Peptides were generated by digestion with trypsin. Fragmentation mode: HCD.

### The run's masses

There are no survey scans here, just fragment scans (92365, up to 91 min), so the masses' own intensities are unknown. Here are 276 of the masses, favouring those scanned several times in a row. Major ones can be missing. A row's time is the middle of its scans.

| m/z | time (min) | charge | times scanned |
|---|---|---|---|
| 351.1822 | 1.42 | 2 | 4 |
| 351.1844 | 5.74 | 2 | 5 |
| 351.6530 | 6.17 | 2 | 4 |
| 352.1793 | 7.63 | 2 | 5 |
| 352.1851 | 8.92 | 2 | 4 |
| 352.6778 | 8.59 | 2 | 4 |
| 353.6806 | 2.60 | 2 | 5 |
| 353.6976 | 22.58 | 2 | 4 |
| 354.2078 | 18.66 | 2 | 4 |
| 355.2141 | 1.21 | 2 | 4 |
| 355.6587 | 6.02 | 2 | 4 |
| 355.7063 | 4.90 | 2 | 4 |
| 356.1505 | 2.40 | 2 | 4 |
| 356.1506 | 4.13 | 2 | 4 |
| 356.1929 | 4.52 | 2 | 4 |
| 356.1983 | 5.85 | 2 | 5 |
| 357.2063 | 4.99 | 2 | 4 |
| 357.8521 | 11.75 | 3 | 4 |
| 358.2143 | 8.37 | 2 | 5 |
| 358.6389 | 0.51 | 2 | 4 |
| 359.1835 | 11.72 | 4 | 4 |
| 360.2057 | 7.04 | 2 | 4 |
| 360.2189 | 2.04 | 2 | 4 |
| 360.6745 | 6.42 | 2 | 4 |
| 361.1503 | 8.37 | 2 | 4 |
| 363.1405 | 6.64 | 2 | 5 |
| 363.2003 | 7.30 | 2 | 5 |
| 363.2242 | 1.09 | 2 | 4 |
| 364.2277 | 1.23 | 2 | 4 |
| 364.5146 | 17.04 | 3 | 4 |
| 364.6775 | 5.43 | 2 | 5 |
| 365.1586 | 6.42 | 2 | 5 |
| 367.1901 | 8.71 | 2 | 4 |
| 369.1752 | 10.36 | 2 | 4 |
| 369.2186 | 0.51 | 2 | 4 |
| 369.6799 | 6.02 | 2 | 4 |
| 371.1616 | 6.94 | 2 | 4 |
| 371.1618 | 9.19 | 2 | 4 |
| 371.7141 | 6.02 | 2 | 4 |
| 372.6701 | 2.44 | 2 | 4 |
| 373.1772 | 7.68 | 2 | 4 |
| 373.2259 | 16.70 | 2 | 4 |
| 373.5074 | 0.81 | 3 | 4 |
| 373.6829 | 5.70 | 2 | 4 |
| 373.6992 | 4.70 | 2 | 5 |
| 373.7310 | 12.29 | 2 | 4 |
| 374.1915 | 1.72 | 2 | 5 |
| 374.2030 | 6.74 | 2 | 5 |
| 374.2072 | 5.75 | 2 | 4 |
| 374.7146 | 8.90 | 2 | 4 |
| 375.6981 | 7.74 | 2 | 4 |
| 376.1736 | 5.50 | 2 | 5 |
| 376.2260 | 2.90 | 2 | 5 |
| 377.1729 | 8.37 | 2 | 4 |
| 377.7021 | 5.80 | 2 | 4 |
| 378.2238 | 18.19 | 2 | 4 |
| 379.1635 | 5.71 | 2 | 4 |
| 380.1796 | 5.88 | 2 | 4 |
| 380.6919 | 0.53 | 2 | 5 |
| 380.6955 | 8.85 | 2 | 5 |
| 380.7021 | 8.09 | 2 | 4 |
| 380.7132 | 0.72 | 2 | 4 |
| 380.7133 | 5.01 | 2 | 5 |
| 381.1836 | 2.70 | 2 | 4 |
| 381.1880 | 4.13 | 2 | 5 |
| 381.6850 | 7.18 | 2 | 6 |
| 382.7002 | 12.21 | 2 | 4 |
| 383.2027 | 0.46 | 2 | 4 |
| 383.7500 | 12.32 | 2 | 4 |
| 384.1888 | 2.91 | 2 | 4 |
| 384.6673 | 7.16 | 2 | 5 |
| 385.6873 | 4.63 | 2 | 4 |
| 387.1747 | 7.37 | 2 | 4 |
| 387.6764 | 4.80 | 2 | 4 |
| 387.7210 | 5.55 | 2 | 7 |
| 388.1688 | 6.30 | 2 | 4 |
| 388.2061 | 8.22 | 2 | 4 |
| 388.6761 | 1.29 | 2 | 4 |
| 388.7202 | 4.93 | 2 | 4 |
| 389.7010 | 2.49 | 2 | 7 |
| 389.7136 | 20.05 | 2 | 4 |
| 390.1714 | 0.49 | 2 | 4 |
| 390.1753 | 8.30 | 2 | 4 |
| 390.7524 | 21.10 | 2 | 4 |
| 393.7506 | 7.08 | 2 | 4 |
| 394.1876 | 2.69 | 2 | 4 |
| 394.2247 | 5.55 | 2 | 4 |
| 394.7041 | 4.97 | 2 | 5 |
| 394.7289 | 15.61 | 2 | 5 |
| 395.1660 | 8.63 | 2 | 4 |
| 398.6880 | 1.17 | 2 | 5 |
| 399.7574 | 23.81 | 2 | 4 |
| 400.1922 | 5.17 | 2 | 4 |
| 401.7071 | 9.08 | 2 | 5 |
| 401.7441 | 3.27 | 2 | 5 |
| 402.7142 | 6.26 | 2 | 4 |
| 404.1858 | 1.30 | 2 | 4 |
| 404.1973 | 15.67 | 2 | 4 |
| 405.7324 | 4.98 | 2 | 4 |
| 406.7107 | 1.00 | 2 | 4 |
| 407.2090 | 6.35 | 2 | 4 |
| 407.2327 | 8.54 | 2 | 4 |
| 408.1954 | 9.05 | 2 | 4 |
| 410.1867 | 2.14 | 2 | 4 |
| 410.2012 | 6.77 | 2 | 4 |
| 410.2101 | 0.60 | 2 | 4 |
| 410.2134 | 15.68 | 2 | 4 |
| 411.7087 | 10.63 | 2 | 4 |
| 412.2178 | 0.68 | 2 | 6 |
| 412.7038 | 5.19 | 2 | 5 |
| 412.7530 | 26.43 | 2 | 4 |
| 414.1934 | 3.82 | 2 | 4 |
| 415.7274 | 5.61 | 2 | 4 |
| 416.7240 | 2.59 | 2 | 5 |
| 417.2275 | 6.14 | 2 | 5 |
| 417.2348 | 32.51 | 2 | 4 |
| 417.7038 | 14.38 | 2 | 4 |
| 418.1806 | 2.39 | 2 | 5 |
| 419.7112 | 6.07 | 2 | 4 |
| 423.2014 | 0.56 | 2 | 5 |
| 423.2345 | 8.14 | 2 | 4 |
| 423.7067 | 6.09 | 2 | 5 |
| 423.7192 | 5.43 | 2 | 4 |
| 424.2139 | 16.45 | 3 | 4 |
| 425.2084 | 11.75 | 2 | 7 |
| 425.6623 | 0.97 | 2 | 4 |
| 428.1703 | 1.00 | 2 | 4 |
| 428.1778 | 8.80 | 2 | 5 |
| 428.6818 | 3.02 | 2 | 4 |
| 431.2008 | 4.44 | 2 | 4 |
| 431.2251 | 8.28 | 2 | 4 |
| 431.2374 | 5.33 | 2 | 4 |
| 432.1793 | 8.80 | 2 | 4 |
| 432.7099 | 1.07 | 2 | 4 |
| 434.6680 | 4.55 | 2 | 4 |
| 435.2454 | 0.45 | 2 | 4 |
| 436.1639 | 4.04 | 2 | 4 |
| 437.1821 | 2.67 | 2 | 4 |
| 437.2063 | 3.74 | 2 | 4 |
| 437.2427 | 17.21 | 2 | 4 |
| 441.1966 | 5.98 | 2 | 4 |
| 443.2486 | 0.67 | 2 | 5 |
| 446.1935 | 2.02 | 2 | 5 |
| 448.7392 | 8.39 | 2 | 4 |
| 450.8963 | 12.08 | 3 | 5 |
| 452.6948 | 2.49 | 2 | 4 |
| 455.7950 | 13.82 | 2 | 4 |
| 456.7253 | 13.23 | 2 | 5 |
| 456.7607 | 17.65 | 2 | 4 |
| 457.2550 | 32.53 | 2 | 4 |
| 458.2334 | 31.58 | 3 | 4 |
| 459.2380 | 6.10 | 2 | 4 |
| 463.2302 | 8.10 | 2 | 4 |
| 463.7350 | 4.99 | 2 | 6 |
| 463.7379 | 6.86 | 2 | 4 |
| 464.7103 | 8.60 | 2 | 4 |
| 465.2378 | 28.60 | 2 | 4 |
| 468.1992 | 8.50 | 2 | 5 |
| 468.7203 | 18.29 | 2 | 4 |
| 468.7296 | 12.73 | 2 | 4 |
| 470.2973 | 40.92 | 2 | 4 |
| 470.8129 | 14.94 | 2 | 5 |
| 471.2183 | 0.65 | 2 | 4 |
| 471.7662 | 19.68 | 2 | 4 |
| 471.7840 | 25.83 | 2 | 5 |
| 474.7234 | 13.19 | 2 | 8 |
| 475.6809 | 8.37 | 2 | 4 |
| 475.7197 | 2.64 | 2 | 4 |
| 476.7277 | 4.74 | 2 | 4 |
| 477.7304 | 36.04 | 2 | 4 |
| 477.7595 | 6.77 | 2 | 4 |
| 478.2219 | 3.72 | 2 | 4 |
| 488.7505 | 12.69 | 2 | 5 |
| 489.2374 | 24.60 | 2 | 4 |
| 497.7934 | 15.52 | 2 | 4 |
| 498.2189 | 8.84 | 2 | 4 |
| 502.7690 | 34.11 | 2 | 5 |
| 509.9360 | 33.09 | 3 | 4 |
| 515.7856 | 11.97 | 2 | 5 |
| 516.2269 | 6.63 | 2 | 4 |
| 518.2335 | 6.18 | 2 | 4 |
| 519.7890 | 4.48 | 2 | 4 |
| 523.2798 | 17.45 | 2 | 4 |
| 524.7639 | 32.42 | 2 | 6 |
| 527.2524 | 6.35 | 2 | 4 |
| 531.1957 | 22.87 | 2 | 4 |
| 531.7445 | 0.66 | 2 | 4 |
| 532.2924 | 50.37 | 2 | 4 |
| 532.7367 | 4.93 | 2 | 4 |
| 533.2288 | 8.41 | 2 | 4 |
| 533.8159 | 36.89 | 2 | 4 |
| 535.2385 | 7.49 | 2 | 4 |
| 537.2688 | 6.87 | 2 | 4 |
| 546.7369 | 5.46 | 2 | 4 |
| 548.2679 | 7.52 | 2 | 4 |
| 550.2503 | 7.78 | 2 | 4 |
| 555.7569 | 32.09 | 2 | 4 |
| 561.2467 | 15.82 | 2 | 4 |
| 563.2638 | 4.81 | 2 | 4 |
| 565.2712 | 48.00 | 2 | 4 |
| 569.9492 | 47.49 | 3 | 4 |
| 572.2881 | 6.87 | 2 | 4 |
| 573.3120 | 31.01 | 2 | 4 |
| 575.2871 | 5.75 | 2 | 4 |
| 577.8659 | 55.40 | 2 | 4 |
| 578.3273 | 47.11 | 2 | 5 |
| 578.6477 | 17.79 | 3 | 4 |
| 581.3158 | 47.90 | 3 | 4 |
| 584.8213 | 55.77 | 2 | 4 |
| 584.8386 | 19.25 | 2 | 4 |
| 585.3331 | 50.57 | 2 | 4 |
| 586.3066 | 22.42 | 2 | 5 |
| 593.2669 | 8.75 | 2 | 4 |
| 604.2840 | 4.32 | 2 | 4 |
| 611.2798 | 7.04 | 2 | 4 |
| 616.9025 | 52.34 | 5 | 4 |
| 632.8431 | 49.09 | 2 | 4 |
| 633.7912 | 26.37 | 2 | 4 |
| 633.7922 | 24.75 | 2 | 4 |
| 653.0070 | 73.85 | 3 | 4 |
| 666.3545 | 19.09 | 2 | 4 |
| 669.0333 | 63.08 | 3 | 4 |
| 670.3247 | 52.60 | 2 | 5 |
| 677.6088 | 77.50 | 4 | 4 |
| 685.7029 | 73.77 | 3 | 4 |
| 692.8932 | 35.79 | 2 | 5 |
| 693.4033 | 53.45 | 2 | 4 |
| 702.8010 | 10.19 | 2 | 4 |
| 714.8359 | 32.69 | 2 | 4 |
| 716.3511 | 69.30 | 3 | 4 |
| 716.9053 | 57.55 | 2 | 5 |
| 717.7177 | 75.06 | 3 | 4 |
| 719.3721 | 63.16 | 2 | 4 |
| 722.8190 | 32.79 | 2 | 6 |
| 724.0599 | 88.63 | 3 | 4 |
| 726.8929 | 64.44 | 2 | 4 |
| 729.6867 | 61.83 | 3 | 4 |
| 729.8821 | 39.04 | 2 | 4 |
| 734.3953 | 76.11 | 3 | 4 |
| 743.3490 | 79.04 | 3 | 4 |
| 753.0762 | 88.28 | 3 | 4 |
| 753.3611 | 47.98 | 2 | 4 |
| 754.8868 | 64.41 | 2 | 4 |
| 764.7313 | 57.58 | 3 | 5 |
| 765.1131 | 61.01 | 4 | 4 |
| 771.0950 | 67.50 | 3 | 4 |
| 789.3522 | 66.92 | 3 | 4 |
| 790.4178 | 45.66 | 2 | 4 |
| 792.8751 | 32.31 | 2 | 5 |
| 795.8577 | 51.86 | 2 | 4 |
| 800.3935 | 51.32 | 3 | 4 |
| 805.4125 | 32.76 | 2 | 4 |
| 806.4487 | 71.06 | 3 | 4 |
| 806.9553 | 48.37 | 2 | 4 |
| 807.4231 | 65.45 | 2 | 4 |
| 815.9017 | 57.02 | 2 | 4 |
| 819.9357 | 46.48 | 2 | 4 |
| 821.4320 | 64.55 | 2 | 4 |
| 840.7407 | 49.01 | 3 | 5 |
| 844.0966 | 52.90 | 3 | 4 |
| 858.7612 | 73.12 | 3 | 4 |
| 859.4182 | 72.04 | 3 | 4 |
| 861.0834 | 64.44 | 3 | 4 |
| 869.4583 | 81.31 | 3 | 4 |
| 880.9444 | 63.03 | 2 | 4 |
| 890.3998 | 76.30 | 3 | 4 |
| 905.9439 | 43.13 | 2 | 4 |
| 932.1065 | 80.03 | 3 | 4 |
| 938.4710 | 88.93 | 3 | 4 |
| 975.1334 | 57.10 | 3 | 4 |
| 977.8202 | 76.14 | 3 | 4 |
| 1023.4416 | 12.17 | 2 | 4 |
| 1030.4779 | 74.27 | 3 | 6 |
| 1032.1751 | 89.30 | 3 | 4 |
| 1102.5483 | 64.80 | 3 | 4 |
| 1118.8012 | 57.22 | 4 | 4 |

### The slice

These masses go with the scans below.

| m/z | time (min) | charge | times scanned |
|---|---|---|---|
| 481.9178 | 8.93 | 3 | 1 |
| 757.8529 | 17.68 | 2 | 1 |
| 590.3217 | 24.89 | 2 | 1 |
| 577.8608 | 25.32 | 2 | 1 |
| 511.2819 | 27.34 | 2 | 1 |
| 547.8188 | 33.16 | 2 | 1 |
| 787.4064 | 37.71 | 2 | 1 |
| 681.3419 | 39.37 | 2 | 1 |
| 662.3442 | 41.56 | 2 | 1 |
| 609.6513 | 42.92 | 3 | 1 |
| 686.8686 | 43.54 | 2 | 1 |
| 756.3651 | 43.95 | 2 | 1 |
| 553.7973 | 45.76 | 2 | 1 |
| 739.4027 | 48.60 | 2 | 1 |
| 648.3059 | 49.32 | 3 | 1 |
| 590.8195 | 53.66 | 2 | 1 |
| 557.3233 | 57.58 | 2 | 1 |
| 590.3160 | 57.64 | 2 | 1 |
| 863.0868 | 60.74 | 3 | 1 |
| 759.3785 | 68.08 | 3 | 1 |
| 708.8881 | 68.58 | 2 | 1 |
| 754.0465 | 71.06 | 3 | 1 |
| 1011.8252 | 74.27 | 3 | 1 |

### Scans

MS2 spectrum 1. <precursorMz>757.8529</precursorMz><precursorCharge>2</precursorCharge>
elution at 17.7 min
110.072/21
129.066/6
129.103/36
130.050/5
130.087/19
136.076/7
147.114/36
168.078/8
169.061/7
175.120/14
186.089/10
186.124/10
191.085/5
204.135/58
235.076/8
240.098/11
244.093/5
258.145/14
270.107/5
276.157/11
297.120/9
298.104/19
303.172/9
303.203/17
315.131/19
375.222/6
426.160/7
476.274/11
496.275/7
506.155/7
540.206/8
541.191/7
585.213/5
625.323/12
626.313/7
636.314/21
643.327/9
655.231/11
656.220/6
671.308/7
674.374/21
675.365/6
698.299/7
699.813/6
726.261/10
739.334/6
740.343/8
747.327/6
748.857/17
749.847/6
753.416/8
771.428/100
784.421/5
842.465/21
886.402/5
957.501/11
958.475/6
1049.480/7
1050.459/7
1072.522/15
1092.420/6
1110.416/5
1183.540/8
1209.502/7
ID: QGEQDDAPPTTVEK
ID confidence: 0.99
Matched peaks: 129.103 y1-H2O, 130.087 y1-NH3, 147.114 y1, 168.078 b2-H2O, 169.061 b2-NH3, 186.089 b2, 244.093 QD internal, 258.145 y2-H2O, 276.157 y2, 297.120 b3-H2O, 298.104 b3-NH3, 315.131 b3, 375.222 y3, 426.160 b4-NH3, 476.274 y4, 496.275 PPTTV internal, 540.206 b5-H2O, 541.191 b5-NH3, 625.323 PPTTVE internal, 655.231 b6-H2O, 656.220 b6-NH3, 674.374 y6, 748.857 p-H2O(2+), 753.416 y7-H2O, 771.428 y7, 842.465 y8, 957.501 y9, 1072.522 y10

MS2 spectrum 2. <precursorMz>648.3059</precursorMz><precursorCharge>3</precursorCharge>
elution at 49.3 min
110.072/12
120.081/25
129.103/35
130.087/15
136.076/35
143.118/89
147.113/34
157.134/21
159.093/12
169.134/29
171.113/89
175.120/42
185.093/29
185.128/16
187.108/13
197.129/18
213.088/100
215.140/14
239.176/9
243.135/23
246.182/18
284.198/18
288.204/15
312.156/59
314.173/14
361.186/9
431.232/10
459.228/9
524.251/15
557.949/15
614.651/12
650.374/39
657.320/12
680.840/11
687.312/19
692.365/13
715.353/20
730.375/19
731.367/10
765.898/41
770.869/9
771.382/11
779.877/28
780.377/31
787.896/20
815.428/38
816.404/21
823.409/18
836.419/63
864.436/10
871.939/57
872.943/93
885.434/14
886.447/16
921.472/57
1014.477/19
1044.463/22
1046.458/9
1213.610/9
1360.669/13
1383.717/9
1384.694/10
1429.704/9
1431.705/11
ID: ERELELDELEYYGER
ID confidence: 0.90
Matched peaks: 136.076 Imm-Y, 175.120 y1, 361.186 y3, 524.251 y4, 657.320 b5, 687.312 y5, 885.434 b7, 1014.477 b8

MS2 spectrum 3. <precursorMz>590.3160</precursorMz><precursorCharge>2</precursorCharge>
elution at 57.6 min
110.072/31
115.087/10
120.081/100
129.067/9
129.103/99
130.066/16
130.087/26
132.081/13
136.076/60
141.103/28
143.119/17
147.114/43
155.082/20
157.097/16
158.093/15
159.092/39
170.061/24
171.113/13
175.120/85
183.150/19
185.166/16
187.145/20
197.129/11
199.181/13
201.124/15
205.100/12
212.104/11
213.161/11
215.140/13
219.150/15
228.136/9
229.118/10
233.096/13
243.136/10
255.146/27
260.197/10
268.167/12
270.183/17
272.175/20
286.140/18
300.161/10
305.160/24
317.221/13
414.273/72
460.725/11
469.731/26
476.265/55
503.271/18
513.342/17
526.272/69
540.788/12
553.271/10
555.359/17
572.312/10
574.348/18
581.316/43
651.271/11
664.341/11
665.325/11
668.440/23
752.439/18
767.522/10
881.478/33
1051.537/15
ID: VGEIVDIVGLK and a calcium ion in place of two protons (+37.947 Da), position not fixed by the fragments
ID confidence: 0.90
Matched peaks: 129.103 a2, 130.087 y1-NH3, 147.114 y1, 157.097 b2, 260.197 y2, 270.183 IVG internal, 286.140 b3, 317.221 y3, 503.271 y9-H2O(2+), 540.788 y10(2+), 581.316 p-H2O(2+), 651.271 b6, 664.341 y6-H2O, 665.325 y6-NH3

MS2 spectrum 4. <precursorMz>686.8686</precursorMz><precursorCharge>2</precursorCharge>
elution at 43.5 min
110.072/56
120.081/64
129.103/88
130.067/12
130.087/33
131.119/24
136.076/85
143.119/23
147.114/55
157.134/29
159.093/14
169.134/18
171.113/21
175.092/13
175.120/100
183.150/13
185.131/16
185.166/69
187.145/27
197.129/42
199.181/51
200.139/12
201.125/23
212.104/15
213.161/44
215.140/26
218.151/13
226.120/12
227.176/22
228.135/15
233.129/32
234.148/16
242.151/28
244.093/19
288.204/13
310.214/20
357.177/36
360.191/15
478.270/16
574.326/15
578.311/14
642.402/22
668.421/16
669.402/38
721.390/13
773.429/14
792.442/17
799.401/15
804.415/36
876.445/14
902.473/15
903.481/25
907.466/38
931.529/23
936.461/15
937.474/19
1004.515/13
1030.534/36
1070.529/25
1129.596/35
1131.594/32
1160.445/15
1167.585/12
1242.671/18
ID: IQDLVTEADQLK
ID confidence: 0.90
Matched peaks: 129.103 y1-H2O, 130.087 y1-NH3, 147.114 y1, 242.151 b2, 357.177 b3, 574.326 y5, 804.415 y7, 903.481 y8, 1131.594 y10

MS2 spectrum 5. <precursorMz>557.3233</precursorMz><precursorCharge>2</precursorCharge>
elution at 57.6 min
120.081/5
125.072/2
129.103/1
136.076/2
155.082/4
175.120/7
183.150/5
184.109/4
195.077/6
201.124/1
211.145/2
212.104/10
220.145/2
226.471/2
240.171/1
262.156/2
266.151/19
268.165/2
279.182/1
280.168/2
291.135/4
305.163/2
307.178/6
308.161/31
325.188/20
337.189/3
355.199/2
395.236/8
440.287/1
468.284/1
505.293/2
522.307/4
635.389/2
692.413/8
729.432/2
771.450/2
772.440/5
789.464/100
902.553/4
ID: NPIPGISLFR
ID confidence: 0.99
Matched peaks: 120.081 Imm-F, 155.082 PG internal, 175.120 y1, 183.150 PI-CO internal, 184.109 a2, 195.077 b2-NH3, 201.124 IS internal, 211.145 PI internal, 212.104 b2, 268.165 IPG internal, 305.163 y2-NH3, 307.178 b3-H2O, 308.161 b3-NH3, 325.188 b3, 355.199 PGIS internal, 395.236 y7(2+), 468.284 PGISL internal, 522.307 y4, 635.389 y5, 692.413 y6, 771.450 y7-H2O, 772.440 y7-NH3, 789.464 y7, 902.553 y8

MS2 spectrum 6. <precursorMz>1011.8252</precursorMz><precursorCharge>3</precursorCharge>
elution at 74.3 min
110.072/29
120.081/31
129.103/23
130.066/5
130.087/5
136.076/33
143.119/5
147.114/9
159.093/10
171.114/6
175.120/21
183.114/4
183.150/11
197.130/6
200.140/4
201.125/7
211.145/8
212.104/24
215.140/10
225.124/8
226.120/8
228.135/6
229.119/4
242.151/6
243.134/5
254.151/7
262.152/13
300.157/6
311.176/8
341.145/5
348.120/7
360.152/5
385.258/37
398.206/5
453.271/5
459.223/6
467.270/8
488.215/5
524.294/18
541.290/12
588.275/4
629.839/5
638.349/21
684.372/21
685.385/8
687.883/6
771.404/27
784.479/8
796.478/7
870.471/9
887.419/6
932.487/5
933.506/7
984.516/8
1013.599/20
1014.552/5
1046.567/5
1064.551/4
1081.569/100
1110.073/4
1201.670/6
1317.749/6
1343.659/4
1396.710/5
ID: SSANVEDLAGMSAAGLYDSIPNVSPSDPIR
ID confidence: 0.90
Matched peaks: 136.076 Imm-Y, 143.119 GL-CO internal, 171.114 GL internal, 175.120 y1, 183.114 SI-H2O internal, 183.150 IP-CO internal, 201.125 SI internal, 211.145 IP internal, 212.104 PN internal, 229.119 VE internal, 242.151 LAG internal, 300.157 DLA internal, 311.176 PNV internal, 360.152 b4, 385.258 y3, 398.206 PNVS internal, 459.223 b5, 541.290 y10(2+), 684.372 y6, 771.404 y7, 870.471 y8, 887.419 b9, 984.516 y9, 1064.551 y10-NH3, 1081.569 y10, 1396.710 y13

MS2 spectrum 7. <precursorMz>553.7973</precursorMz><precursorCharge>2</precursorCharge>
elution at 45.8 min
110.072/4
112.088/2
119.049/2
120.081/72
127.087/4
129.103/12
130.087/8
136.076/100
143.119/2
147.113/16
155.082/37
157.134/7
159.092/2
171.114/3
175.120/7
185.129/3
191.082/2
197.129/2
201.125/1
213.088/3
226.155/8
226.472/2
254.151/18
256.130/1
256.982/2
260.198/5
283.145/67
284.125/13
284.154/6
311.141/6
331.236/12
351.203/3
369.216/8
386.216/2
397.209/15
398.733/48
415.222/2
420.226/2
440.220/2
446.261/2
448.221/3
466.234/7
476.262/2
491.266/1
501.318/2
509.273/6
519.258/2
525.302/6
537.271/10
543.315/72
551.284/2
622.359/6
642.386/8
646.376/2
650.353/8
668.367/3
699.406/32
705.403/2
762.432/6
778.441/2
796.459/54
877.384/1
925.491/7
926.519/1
ID: FYPGVPDALK
ID confidence: 0.99
Matched peaks: 120.081 Imm-F, 127.087 PG-CO internal, 129.103 y1-H2O, 130.087 y1-NH3, 136.076 Imm-Y, 147.113 y1, 155.082 PG internal, 157.134 AL-CO internal, 185.129 AL internal, 197.129 VP internal, 213.088 PD internal, 254.151 PGV internal, 260.198 y2, 283.145 a2, 284.125 PDA internal, 311.141 b2, 331.236 y3, 351.203 PGVP internal, 397.209 PDAL internal, 398.733 y8(2+), 446.261 y4, 466.234 PGVPD internal, 525.302 y5-H2O, 537.271 PGVPDA internal, 543.315 y5, 642.386 y6, 699.406 y7, 778.441 y8-H2O, 796.459 y8

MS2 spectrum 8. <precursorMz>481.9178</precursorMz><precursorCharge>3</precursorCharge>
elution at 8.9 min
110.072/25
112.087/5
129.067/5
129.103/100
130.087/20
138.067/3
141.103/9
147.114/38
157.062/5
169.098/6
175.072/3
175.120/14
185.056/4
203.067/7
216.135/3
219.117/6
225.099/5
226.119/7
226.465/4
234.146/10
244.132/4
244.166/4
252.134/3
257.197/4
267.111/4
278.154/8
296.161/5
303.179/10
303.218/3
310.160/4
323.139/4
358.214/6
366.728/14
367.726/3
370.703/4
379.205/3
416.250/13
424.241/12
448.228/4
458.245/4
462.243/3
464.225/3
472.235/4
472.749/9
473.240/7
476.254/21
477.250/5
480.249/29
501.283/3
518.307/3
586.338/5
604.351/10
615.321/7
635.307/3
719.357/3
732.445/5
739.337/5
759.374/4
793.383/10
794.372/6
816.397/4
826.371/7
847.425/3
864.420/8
ID: unidentified

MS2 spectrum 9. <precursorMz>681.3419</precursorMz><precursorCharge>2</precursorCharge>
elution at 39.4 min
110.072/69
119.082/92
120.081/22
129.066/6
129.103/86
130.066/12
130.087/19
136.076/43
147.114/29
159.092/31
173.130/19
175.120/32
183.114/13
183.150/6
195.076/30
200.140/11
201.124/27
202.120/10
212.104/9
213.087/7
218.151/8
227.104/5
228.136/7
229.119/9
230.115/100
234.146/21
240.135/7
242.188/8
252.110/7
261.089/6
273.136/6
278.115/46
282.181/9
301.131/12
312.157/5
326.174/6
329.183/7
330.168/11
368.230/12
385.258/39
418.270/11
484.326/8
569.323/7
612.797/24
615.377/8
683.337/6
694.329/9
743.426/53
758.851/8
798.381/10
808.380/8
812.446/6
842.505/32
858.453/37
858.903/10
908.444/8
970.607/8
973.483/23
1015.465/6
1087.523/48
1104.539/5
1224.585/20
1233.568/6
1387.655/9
ID: KEDNYFFALSK
ID confidence: 0.99
Matched peaks: 120.081 Imm-F, 129.103 y1-H2O, 130.087 y1-NH3, 136.076 Imm-Y, 147.114 y1, 234.146 y2, 240.135 b2-H2O, 418.270 y4, 858.453 y7-NH3, 1015.465 b8, 1087.523 y9-NH3, 1104.539 y9, 1233.568 y10

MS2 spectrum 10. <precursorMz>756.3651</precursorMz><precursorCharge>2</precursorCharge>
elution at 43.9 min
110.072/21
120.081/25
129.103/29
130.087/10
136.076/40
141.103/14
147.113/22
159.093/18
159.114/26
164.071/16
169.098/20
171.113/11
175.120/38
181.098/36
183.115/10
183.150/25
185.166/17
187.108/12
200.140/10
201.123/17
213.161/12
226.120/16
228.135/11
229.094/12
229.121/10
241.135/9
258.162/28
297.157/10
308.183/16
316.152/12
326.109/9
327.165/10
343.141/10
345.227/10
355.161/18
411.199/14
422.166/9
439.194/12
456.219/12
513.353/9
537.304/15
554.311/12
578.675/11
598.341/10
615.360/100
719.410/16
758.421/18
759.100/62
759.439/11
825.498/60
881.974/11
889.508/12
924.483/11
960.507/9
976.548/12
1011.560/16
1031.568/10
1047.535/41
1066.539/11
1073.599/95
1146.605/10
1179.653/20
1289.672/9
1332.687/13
ID: IDETESYTLDGIR
ID confidence: 0.55
Matched peaks: 136.076 Imm-Y, 175.120 y1, 201.123 a2, 229.121 b2, 345.227 y3, 924.483 y8

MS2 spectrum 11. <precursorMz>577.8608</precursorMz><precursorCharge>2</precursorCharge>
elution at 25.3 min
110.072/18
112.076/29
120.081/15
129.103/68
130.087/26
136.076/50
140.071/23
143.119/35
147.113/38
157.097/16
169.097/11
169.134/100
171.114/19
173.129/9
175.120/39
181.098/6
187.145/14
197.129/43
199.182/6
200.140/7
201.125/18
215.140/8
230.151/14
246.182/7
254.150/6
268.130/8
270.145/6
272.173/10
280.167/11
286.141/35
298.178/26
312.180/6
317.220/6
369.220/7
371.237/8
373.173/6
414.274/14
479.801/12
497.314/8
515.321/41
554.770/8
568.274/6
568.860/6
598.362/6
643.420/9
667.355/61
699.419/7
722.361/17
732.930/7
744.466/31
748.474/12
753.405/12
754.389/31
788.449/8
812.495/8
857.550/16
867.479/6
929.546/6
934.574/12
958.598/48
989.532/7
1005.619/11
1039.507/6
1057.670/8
ID: PVTITKPTAVK
ID confidence: 0.99
Matched peaks: 129.103 y1-H2O, 130.087 y1-NH3, 147.113 y1, 169.134 a2, 197.129 b2, 246.182 y2, 270.145 PTA internal, 280.167 b3-H2O, 298.178 b3, 317.220 y3, 479.801 y9(2+), 497.314 y5-H2O, 515.321 y5, 568.860 p-H2O(2+), 643.420 y6, 744.466 y7, 857.550 y8, 958.598 y9, 1057.670 y10

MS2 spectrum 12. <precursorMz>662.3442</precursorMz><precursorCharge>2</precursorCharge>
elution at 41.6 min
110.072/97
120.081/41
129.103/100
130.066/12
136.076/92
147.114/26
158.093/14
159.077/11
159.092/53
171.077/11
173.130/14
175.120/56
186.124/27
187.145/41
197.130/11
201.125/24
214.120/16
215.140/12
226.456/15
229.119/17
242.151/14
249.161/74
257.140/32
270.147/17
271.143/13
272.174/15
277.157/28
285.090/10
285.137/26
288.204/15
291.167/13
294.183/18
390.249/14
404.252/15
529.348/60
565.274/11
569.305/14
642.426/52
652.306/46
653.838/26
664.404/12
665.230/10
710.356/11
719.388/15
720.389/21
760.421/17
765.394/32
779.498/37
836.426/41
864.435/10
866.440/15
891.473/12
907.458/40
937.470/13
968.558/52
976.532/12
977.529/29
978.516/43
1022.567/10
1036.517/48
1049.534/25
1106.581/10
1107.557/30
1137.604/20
ID: WDDQHILQLR
ID confidence: 0.99
Matched peaks: 110.072 Imm-H, 158.093 y1-NH3, 159.092 Imm-W, 175.120 y1, 288.204 y2, 390.249 y6(2+), 529.348 y4, 569.305 y9(2+), 642.426 y5, 653.838 p-NH3(2+), 665.230 b5-NH3, 779.498 y6, 1022.567 y8, 1137.604 y9
Another precursor seems to contribute: STVEAAISEFNR (2+), giving 565.274 y4, 652.306 y5, 765.394 y6, 836.426 y7

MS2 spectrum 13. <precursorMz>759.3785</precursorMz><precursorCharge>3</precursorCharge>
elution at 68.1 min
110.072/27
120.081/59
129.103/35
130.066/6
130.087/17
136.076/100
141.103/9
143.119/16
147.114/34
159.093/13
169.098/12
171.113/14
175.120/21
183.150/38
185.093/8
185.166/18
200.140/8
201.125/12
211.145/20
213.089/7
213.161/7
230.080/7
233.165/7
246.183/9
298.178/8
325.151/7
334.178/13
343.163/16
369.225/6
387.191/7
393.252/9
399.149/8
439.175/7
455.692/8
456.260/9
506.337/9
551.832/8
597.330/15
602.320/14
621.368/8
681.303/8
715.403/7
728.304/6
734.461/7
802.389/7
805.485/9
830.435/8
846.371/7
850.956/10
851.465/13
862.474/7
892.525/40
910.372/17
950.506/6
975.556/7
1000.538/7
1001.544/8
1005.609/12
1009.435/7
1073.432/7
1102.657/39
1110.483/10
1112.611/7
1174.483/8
ID: GPHM[Oxidation]IENDYTPLSALDIFVK
ID confidence: 0.99
Matched peaks: 110.072 Imm-H, 120.081 Imm-F, 129.103 y1-H2O, 130.087 y1-NH3, 136.076 Imm-Y, 147.114 y1, 183.150 PL-CO internal, 201.125 LS internal, 211.145 PL internal, 230.080 ND internal, 246.183 y2, 298.178 PLS internal, 387.191 SALD internal, 393.252 y3, 439.175 b4, 455.692 b8(2+), 506.337 y4, 551.832 y10(2+), 597.330 PLSALD internal, 621.368 y5, 681.303 b6, 734.461 y6, 805.485 y7, 892.525 y8, 910.372 b8, 1005.609 y9, 1073.432 b9, 1102.657 y10, 1174.483 b10

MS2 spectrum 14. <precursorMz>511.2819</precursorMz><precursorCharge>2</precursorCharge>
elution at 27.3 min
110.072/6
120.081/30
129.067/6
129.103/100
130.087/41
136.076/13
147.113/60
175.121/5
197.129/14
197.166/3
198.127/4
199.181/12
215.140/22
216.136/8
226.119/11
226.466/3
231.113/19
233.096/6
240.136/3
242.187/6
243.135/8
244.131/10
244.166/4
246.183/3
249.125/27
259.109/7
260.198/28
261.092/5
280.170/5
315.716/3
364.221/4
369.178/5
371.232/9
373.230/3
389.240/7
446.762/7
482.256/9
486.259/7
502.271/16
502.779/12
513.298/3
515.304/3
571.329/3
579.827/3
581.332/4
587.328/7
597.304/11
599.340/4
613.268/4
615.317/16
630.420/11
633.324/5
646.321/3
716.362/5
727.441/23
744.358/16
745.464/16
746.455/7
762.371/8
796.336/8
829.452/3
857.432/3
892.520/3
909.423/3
ID: EFDKLEIK
ID confidence: 0.90
Matched peaks: 120.081 Imm-F, 129.103 y1-H2O, 130.087 y1-NH3, 147.113 y1, 215.140 LE-CO internal, 216.136 DK-CO internal, 242.187 y2-H2O, 243.135 LE internal, 244.131 DK internal, 249.125 a2, 259.109 b2-H2O, 260.198 y2, 315.716 y5(2+), 364.221 y6-H2O(2+), 371.232 y3-H2O, 373.230 y6(2+), 389.240 y3, 446.762 y7(2+), 486.259 DKLE internal, 615.317 b5-H2O, 630.420 y5, 633.324 b5, 727.441 y6-H2O, 744.358 b6-H2O, 762.371 b6, 892.520 y7

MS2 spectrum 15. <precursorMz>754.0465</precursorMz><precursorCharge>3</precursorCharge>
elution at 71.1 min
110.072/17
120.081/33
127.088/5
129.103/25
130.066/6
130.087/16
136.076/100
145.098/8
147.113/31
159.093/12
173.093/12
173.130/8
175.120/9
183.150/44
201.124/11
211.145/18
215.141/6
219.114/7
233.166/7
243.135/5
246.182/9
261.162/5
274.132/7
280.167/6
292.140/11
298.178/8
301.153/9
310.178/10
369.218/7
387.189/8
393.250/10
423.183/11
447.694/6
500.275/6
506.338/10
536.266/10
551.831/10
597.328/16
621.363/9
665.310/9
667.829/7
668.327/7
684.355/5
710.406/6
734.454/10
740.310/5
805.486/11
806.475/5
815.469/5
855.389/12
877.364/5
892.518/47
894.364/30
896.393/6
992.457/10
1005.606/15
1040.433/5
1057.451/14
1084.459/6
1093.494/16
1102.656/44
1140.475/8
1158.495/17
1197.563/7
Compared with scan 13, this peptide measures about 16.00 Da lighter. Shared peaks include scan 13's y4, y5, y6, y7, y8, y9, y10 and y10(2+). Shifted by that mass, divided by the ion's charge: scan 13's b4 to 423.183, b6 to 665.310, b8(2+) to 447.694, b9 to 1057.451, b10 to 1158.495.
ID: GPHMIENDYTPLSALDIFVK
ID confidence: 0.99
Matched peaks: 110.072 Imm-H, 120.081 Imm-F, 127.088 a2, 129.103 y1-H2O, 130.087 y1-NH3, 136.076 Imm-Y, 147.113 y1, 173.130 LS-CO internal, 183.150 PL-CO internal, 201.124 LS internal, 211.145 PL internal, 215.141 IE-CO internal, 233.166 IF-CO internal, 243.135 IE internal, 246.182 y2, 261.162 IF internal, 274.132 b3-H2O, 280.167 PLS-H2O internal, 292.140 b3, 298.178 PLS internal, 369.218 PLSA internal, 387.189 SALD internal, 393.250 y3, 423.183 b4, 447.694 b8(2+), 506.338 y4, 536.266 b5, 551.831 y10(2+), 597.328 PLSALD internal, 621.363 y5, 665.310 b6, 734.454 y6, 805.486 y7, 892.518 y8, 1005.606 y9, 1057.451 b9, 1102.656 y10, 1140.475 b10-H2O, 1158.495 b10

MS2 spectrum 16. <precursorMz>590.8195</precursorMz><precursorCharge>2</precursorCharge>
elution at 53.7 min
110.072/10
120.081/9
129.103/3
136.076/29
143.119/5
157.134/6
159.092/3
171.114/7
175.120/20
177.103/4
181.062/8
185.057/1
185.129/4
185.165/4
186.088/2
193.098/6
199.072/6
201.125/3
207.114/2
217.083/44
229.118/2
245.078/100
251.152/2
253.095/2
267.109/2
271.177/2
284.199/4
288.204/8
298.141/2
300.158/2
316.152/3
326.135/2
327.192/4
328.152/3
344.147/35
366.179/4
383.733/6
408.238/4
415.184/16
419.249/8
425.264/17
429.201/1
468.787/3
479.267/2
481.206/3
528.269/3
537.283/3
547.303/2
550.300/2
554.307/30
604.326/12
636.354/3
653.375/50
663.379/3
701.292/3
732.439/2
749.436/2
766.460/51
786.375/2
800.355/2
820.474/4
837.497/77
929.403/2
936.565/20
ID: DEVALVEHLR
ID confidence: 0.99
Matched peaks: 110.072 Imm-H, 143.119 VA-CO internal, 157.134 AL-CO internal, 171.114 VA internal, 175.120 y1, 185.129 AL internal, 201.125 EV-CO internal, 217.083 a2, 229.118 EV internal, 245.078 b2, 251.152 HL internal, 267.109 EH internal, 271.177 y2-NH3, 284.199 VAL internal, 288.204 y2, 300.158 EVA internal, 316.152 a3, 326.135 b3-H2O, 327.192 y5(2+), 344.147 b3, 366.179 VEH internal, 383.733 y6(2+), 408.238 y3-NH3, 415.184 b4, 419.249 y7(2+), 425.264 y3, 468.787 y8(2+), 528.269 b5, 537.283 y4-NH3, 554.307 y4, 636.354 y5-NH3, 653.375 y5, 749.436 y6-NH3, 766.460 y6, 820.474 y7-NH3, 837.497 y7, 936.565 y8

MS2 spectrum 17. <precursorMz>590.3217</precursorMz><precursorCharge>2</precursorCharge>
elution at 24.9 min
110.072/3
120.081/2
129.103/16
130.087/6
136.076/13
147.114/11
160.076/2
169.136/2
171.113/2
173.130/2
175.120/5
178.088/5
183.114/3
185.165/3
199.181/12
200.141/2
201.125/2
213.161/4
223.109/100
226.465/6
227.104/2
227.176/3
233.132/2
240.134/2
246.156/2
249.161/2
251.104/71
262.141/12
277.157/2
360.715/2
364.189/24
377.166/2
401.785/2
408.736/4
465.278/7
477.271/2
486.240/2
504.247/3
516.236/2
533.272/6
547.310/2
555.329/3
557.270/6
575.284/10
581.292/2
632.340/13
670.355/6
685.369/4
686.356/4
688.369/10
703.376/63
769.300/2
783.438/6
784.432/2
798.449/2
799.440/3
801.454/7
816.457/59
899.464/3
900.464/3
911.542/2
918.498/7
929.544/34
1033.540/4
ID: SYLIAVRDDK
ID confidence: 0.99
Matched peaks: 129.103 y1-H2O, 130.087 y1-NH3, 136.076 Imm-Y, 147.114 y1, 171.113 AV internal, 199.181 LI-CO internal, 223.109 a2, 227.176 LI internal, 249.161 YL-CO internal, 251.104 b2, 262.141 y2, 277.157 YL internal, 364.189 b3, 377.166 y3, 408.736 y7(2+), 465.278 y8(2+), 477.271 b4, 516.236 y4-NH3, 533.272 y4, 632.340 y5, 685.369 y6-H2O, 686.356 y6-NH3, 703.376 y6, 798.449 y7-H2O, 799.440 y7-NH3, 816.457 y7, 911.542 y8-H2O, 918.498 b8, 929.544 y8, 1033.540 b9

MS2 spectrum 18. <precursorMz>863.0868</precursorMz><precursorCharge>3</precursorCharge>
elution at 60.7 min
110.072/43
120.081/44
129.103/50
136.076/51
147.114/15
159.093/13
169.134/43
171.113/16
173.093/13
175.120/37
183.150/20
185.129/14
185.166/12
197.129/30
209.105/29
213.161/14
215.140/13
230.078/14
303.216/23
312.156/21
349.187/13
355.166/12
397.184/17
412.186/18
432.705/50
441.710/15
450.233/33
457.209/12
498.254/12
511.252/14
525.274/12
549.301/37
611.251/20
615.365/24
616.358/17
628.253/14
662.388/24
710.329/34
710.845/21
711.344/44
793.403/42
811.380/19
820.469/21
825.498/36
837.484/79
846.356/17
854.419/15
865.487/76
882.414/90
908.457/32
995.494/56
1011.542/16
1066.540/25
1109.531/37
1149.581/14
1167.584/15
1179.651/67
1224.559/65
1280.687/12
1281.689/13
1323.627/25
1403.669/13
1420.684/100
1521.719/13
ID: AHTDWVTAIATPVDNSDMIVTSSR
ID confidence: 0.99
Matched peaks: 110.072 Imm-H, 159.093 Imm-W, 169.134 PV-CO internal, 173.093 TA internal, 175.120 y1, 185.129 AI internal, 185.166 IV-CO internal, 197.129 PV internal, 209.105 b2, 213.161 IV internal, 230.078 DN internal, 312.156 PVD internal, 349.187 y3, 397.184 b7-H2O(2+), 432.705 b8-H2O(2+), 441.710 b8(2+), 450.233 y4, 498.254 b9(2+), 549.301 y5, 662.388 y6, 710.329 b6, 710.845 y13(2+), 811.380 b7, 854.419 a8, 882.414 b8, 908.457 y8, 995.494 b9, 1066.540 b10, 1109.531 y10, 1149.581 b11-H2O, 1167.584 b11, 1224.559 y11, 1323.627 y12, 1403.669 y13-NH3, 1420.684 y13, 1521.719 y14

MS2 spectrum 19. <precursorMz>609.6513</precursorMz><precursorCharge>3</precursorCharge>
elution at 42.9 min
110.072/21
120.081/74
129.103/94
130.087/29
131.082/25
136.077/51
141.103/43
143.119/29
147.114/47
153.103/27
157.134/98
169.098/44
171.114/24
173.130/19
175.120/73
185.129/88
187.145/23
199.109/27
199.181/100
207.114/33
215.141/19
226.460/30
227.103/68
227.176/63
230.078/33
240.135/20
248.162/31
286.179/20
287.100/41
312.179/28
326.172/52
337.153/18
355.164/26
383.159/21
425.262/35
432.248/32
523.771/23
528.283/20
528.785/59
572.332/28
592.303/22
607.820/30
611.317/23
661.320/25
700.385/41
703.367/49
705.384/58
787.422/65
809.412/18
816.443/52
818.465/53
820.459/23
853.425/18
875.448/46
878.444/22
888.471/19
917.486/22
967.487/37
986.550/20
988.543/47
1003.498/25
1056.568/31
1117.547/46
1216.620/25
ID: ALTPEVVNSESGAFLHR
ID confidence: 0.99
Matched peaks: 110.072 Imm-H, 120.081 Imm-F, 157.134 a2, 175.120 y1, 185.129 b2, 286.179 b3, 312.179 y2, 326.172 PEV internal, 425.262 y3, 572.332 y4, 700.385 y6, 787.422 y7, 878.444 y16(2+), 1003.498 y9, 1117.547 y10, 1216.620 y11

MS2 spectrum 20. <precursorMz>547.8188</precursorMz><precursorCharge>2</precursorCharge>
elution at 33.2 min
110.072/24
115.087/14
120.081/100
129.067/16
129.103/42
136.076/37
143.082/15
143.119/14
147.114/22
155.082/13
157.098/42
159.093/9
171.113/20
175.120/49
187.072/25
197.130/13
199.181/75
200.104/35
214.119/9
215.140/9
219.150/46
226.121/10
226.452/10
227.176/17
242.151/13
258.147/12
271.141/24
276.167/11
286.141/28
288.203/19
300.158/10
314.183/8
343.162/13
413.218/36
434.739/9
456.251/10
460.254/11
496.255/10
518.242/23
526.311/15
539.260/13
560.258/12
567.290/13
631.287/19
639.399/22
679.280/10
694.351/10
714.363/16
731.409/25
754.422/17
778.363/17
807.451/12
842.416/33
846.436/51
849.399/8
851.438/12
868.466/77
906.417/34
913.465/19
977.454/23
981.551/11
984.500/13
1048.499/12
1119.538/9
ID: LINDLLHTR
ID confidence: 0.99
Matched peaks: 110.072 Imm-H, 175.120 y1, 199.181 a2, 227.176 b2, 276.167 y2, 343.162 IND internal, 434.739 y7(2+), 456.251 b4, 526.311 y4, 639.399 y5, 754.422 y6, 851.438 y7-NH3, 868.466 y7, 981.551 y8

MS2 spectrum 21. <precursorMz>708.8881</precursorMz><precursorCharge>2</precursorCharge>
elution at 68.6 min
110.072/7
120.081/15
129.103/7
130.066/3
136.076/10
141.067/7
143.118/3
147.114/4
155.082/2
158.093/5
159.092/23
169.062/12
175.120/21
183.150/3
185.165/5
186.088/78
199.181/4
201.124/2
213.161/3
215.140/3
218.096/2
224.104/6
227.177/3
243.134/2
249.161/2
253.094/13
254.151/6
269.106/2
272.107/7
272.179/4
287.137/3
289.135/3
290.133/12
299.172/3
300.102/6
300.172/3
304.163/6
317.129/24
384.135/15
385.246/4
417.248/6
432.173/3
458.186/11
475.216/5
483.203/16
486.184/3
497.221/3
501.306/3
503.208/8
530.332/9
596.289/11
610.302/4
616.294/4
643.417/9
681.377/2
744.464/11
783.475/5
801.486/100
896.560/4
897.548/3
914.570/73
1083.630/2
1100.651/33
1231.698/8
ID: ANMWLGTLLIER
ID confidence: 0.99
Matched peaks: 158.093 a2, 159.092 Imm-W, 169.062 b2-NH3, 175.120 y1, 186.088 b2, 199.181 LL-CO internal, 215.140 TL internal, 227.177 LL internal, 243.134 IE internal, 272.179 WL-CO internal, 287.137 y2-NH3, 289.135 a3, 300.102 b3-NH3, 300.172 WL internal, 304.163 y2, 317.129 b3, 385.246 LGTL internal, 417.248 y3, 432.173 NMW internal, 475.216 a4, 486.184 b4-NH3, 503.208 b4, 530.332 y4, 616.294 b5, 643.417 y5, 744.464 y6, 783.475 y7-H2O, 801.486 y7, 896.560 y8-H2O, 897.548 y8-NH3, 914.570 y8, 1083.630 y9-NH3, 1100.651 y9, 1231.698 y10

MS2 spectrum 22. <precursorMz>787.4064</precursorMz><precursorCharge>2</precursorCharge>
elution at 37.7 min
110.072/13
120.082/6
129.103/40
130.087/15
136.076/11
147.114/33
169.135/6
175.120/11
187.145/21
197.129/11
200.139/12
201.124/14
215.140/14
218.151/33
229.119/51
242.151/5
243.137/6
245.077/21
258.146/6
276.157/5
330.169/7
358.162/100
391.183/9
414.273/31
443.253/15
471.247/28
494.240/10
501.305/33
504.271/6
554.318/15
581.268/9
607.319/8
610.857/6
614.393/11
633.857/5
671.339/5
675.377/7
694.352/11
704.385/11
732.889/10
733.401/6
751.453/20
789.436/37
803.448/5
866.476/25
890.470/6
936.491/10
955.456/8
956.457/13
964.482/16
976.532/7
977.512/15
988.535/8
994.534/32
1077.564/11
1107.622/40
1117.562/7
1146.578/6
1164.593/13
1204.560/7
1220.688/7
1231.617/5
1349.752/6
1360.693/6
ID: TLQNEANVSLIDEK
ID confidence: 0.99
Matched peaks: 129.103 y1-H2O, 130.087 y1-NH3, 147.114 y1, 187.145 a2, 197.129 b2-H2O, 215.140 b2, 258.146 y2-H2O, 276.157 y2, 391.183 y3, 504.271 y4, 671.339 y12-H2O(2+), 704.385 y6, 803.448 y7, 988.535 y9, 1117.562 y10, 1231.617 y11

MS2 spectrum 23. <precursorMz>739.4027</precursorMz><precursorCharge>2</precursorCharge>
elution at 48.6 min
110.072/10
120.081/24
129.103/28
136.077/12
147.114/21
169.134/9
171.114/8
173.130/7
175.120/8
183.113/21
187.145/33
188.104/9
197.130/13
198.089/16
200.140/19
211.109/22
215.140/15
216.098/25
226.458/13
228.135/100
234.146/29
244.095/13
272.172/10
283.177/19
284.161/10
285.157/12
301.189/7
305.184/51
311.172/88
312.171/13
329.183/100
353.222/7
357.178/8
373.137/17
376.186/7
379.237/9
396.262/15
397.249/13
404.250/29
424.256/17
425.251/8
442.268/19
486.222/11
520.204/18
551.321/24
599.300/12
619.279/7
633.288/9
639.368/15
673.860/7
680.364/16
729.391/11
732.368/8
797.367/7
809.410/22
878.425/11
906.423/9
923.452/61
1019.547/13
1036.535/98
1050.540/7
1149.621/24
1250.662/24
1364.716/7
ID: INTILNEEFVASK
ID confidence: 0.90
Matched peaks: 120.081 Imm-F, 129.103 y1-H2O, 147.114 y1, 171.114 VA internal, 187.145 TI-CO internal, 188.104 NT-CO internal, 197.130 TI-H2O internal, 198.089 NT-H2O internal, 200.140 a2, 211.109 b2-NH3, 215.140 TI internal, 216.098 NT internal, 228.135 b2, 234.146 y2, 244.095 NE internal, 301.189 a3, 305.184 y3, 311.172 b3-H2O, 329.183 b3, 357.178 LNE internal, 373.137 NEE internal, 376.186 EFV internal, 404.250 y4, 424.256 b4-H2O, 442.268 b4, 486.222 LNEE internal, 520.204 NEEF internal, 551.321 y5, 673.860 y12-H2O(2+), 680.364 y6, 809.410 y7, 906.423 y8-NH3, 923.452 y8, 1036.535 y9, 1149.621 y10, 1250.662 y11, 1364.716 y12

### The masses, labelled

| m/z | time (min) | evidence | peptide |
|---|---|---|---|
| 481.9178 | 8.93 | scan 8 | not assigned |
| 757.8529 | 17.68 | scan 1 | QGEQDDAPPTTVEK |
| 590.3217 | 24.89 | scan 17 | SYLIAVRDDK |
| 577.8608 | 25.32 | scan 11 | PVTITKPTAVK |
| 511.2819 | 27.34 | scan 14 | EFDKLEIK |
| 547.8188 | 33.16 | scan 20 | LINDLLHTR |
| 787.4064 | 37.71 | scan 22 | TLQNEANVSLIDEK |
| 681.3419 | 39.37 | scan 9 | KEDNYFFALSK |
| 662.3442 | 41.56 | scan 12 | WDDQHILQLR |
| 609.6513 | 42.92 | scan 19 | ALTPEVVNSESGAFLHR |
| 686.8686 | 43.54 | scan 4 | IQDLVTEADQLK |
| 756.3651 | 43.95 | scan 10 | IDETESYTLDGIR (uncertain) |
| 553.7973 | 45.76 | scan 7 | FYPGVPDALK |
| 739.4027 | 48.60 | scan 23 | INTILNEEFVASK |
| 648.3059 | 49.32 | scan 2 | ERELELDELEYYGER |
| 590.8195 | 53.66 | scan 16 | DEVALVEHLR |
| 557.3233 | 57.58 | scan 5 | NPIPGISLFR |
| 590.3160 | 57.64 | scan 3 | VGEIVDIVGLK with a calcium ion in place of two protons (+37.947 Da); the site is not settled |
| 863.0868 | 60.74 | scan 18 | AHTDWVTAIATPVDNSDMIVTSSR |
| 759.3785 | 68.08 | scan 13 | GPHM[Oxidation]IENDYTPLSALDIFVK |
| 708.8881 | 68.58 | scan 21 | ANMWLGTLLIER |
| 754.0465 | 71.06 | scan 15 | GPHMIENDYTPLSALDIFVK |
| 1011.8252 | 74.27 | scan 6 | SSANVEDLAGMSAAGLYDSIPNVSPSDPIR |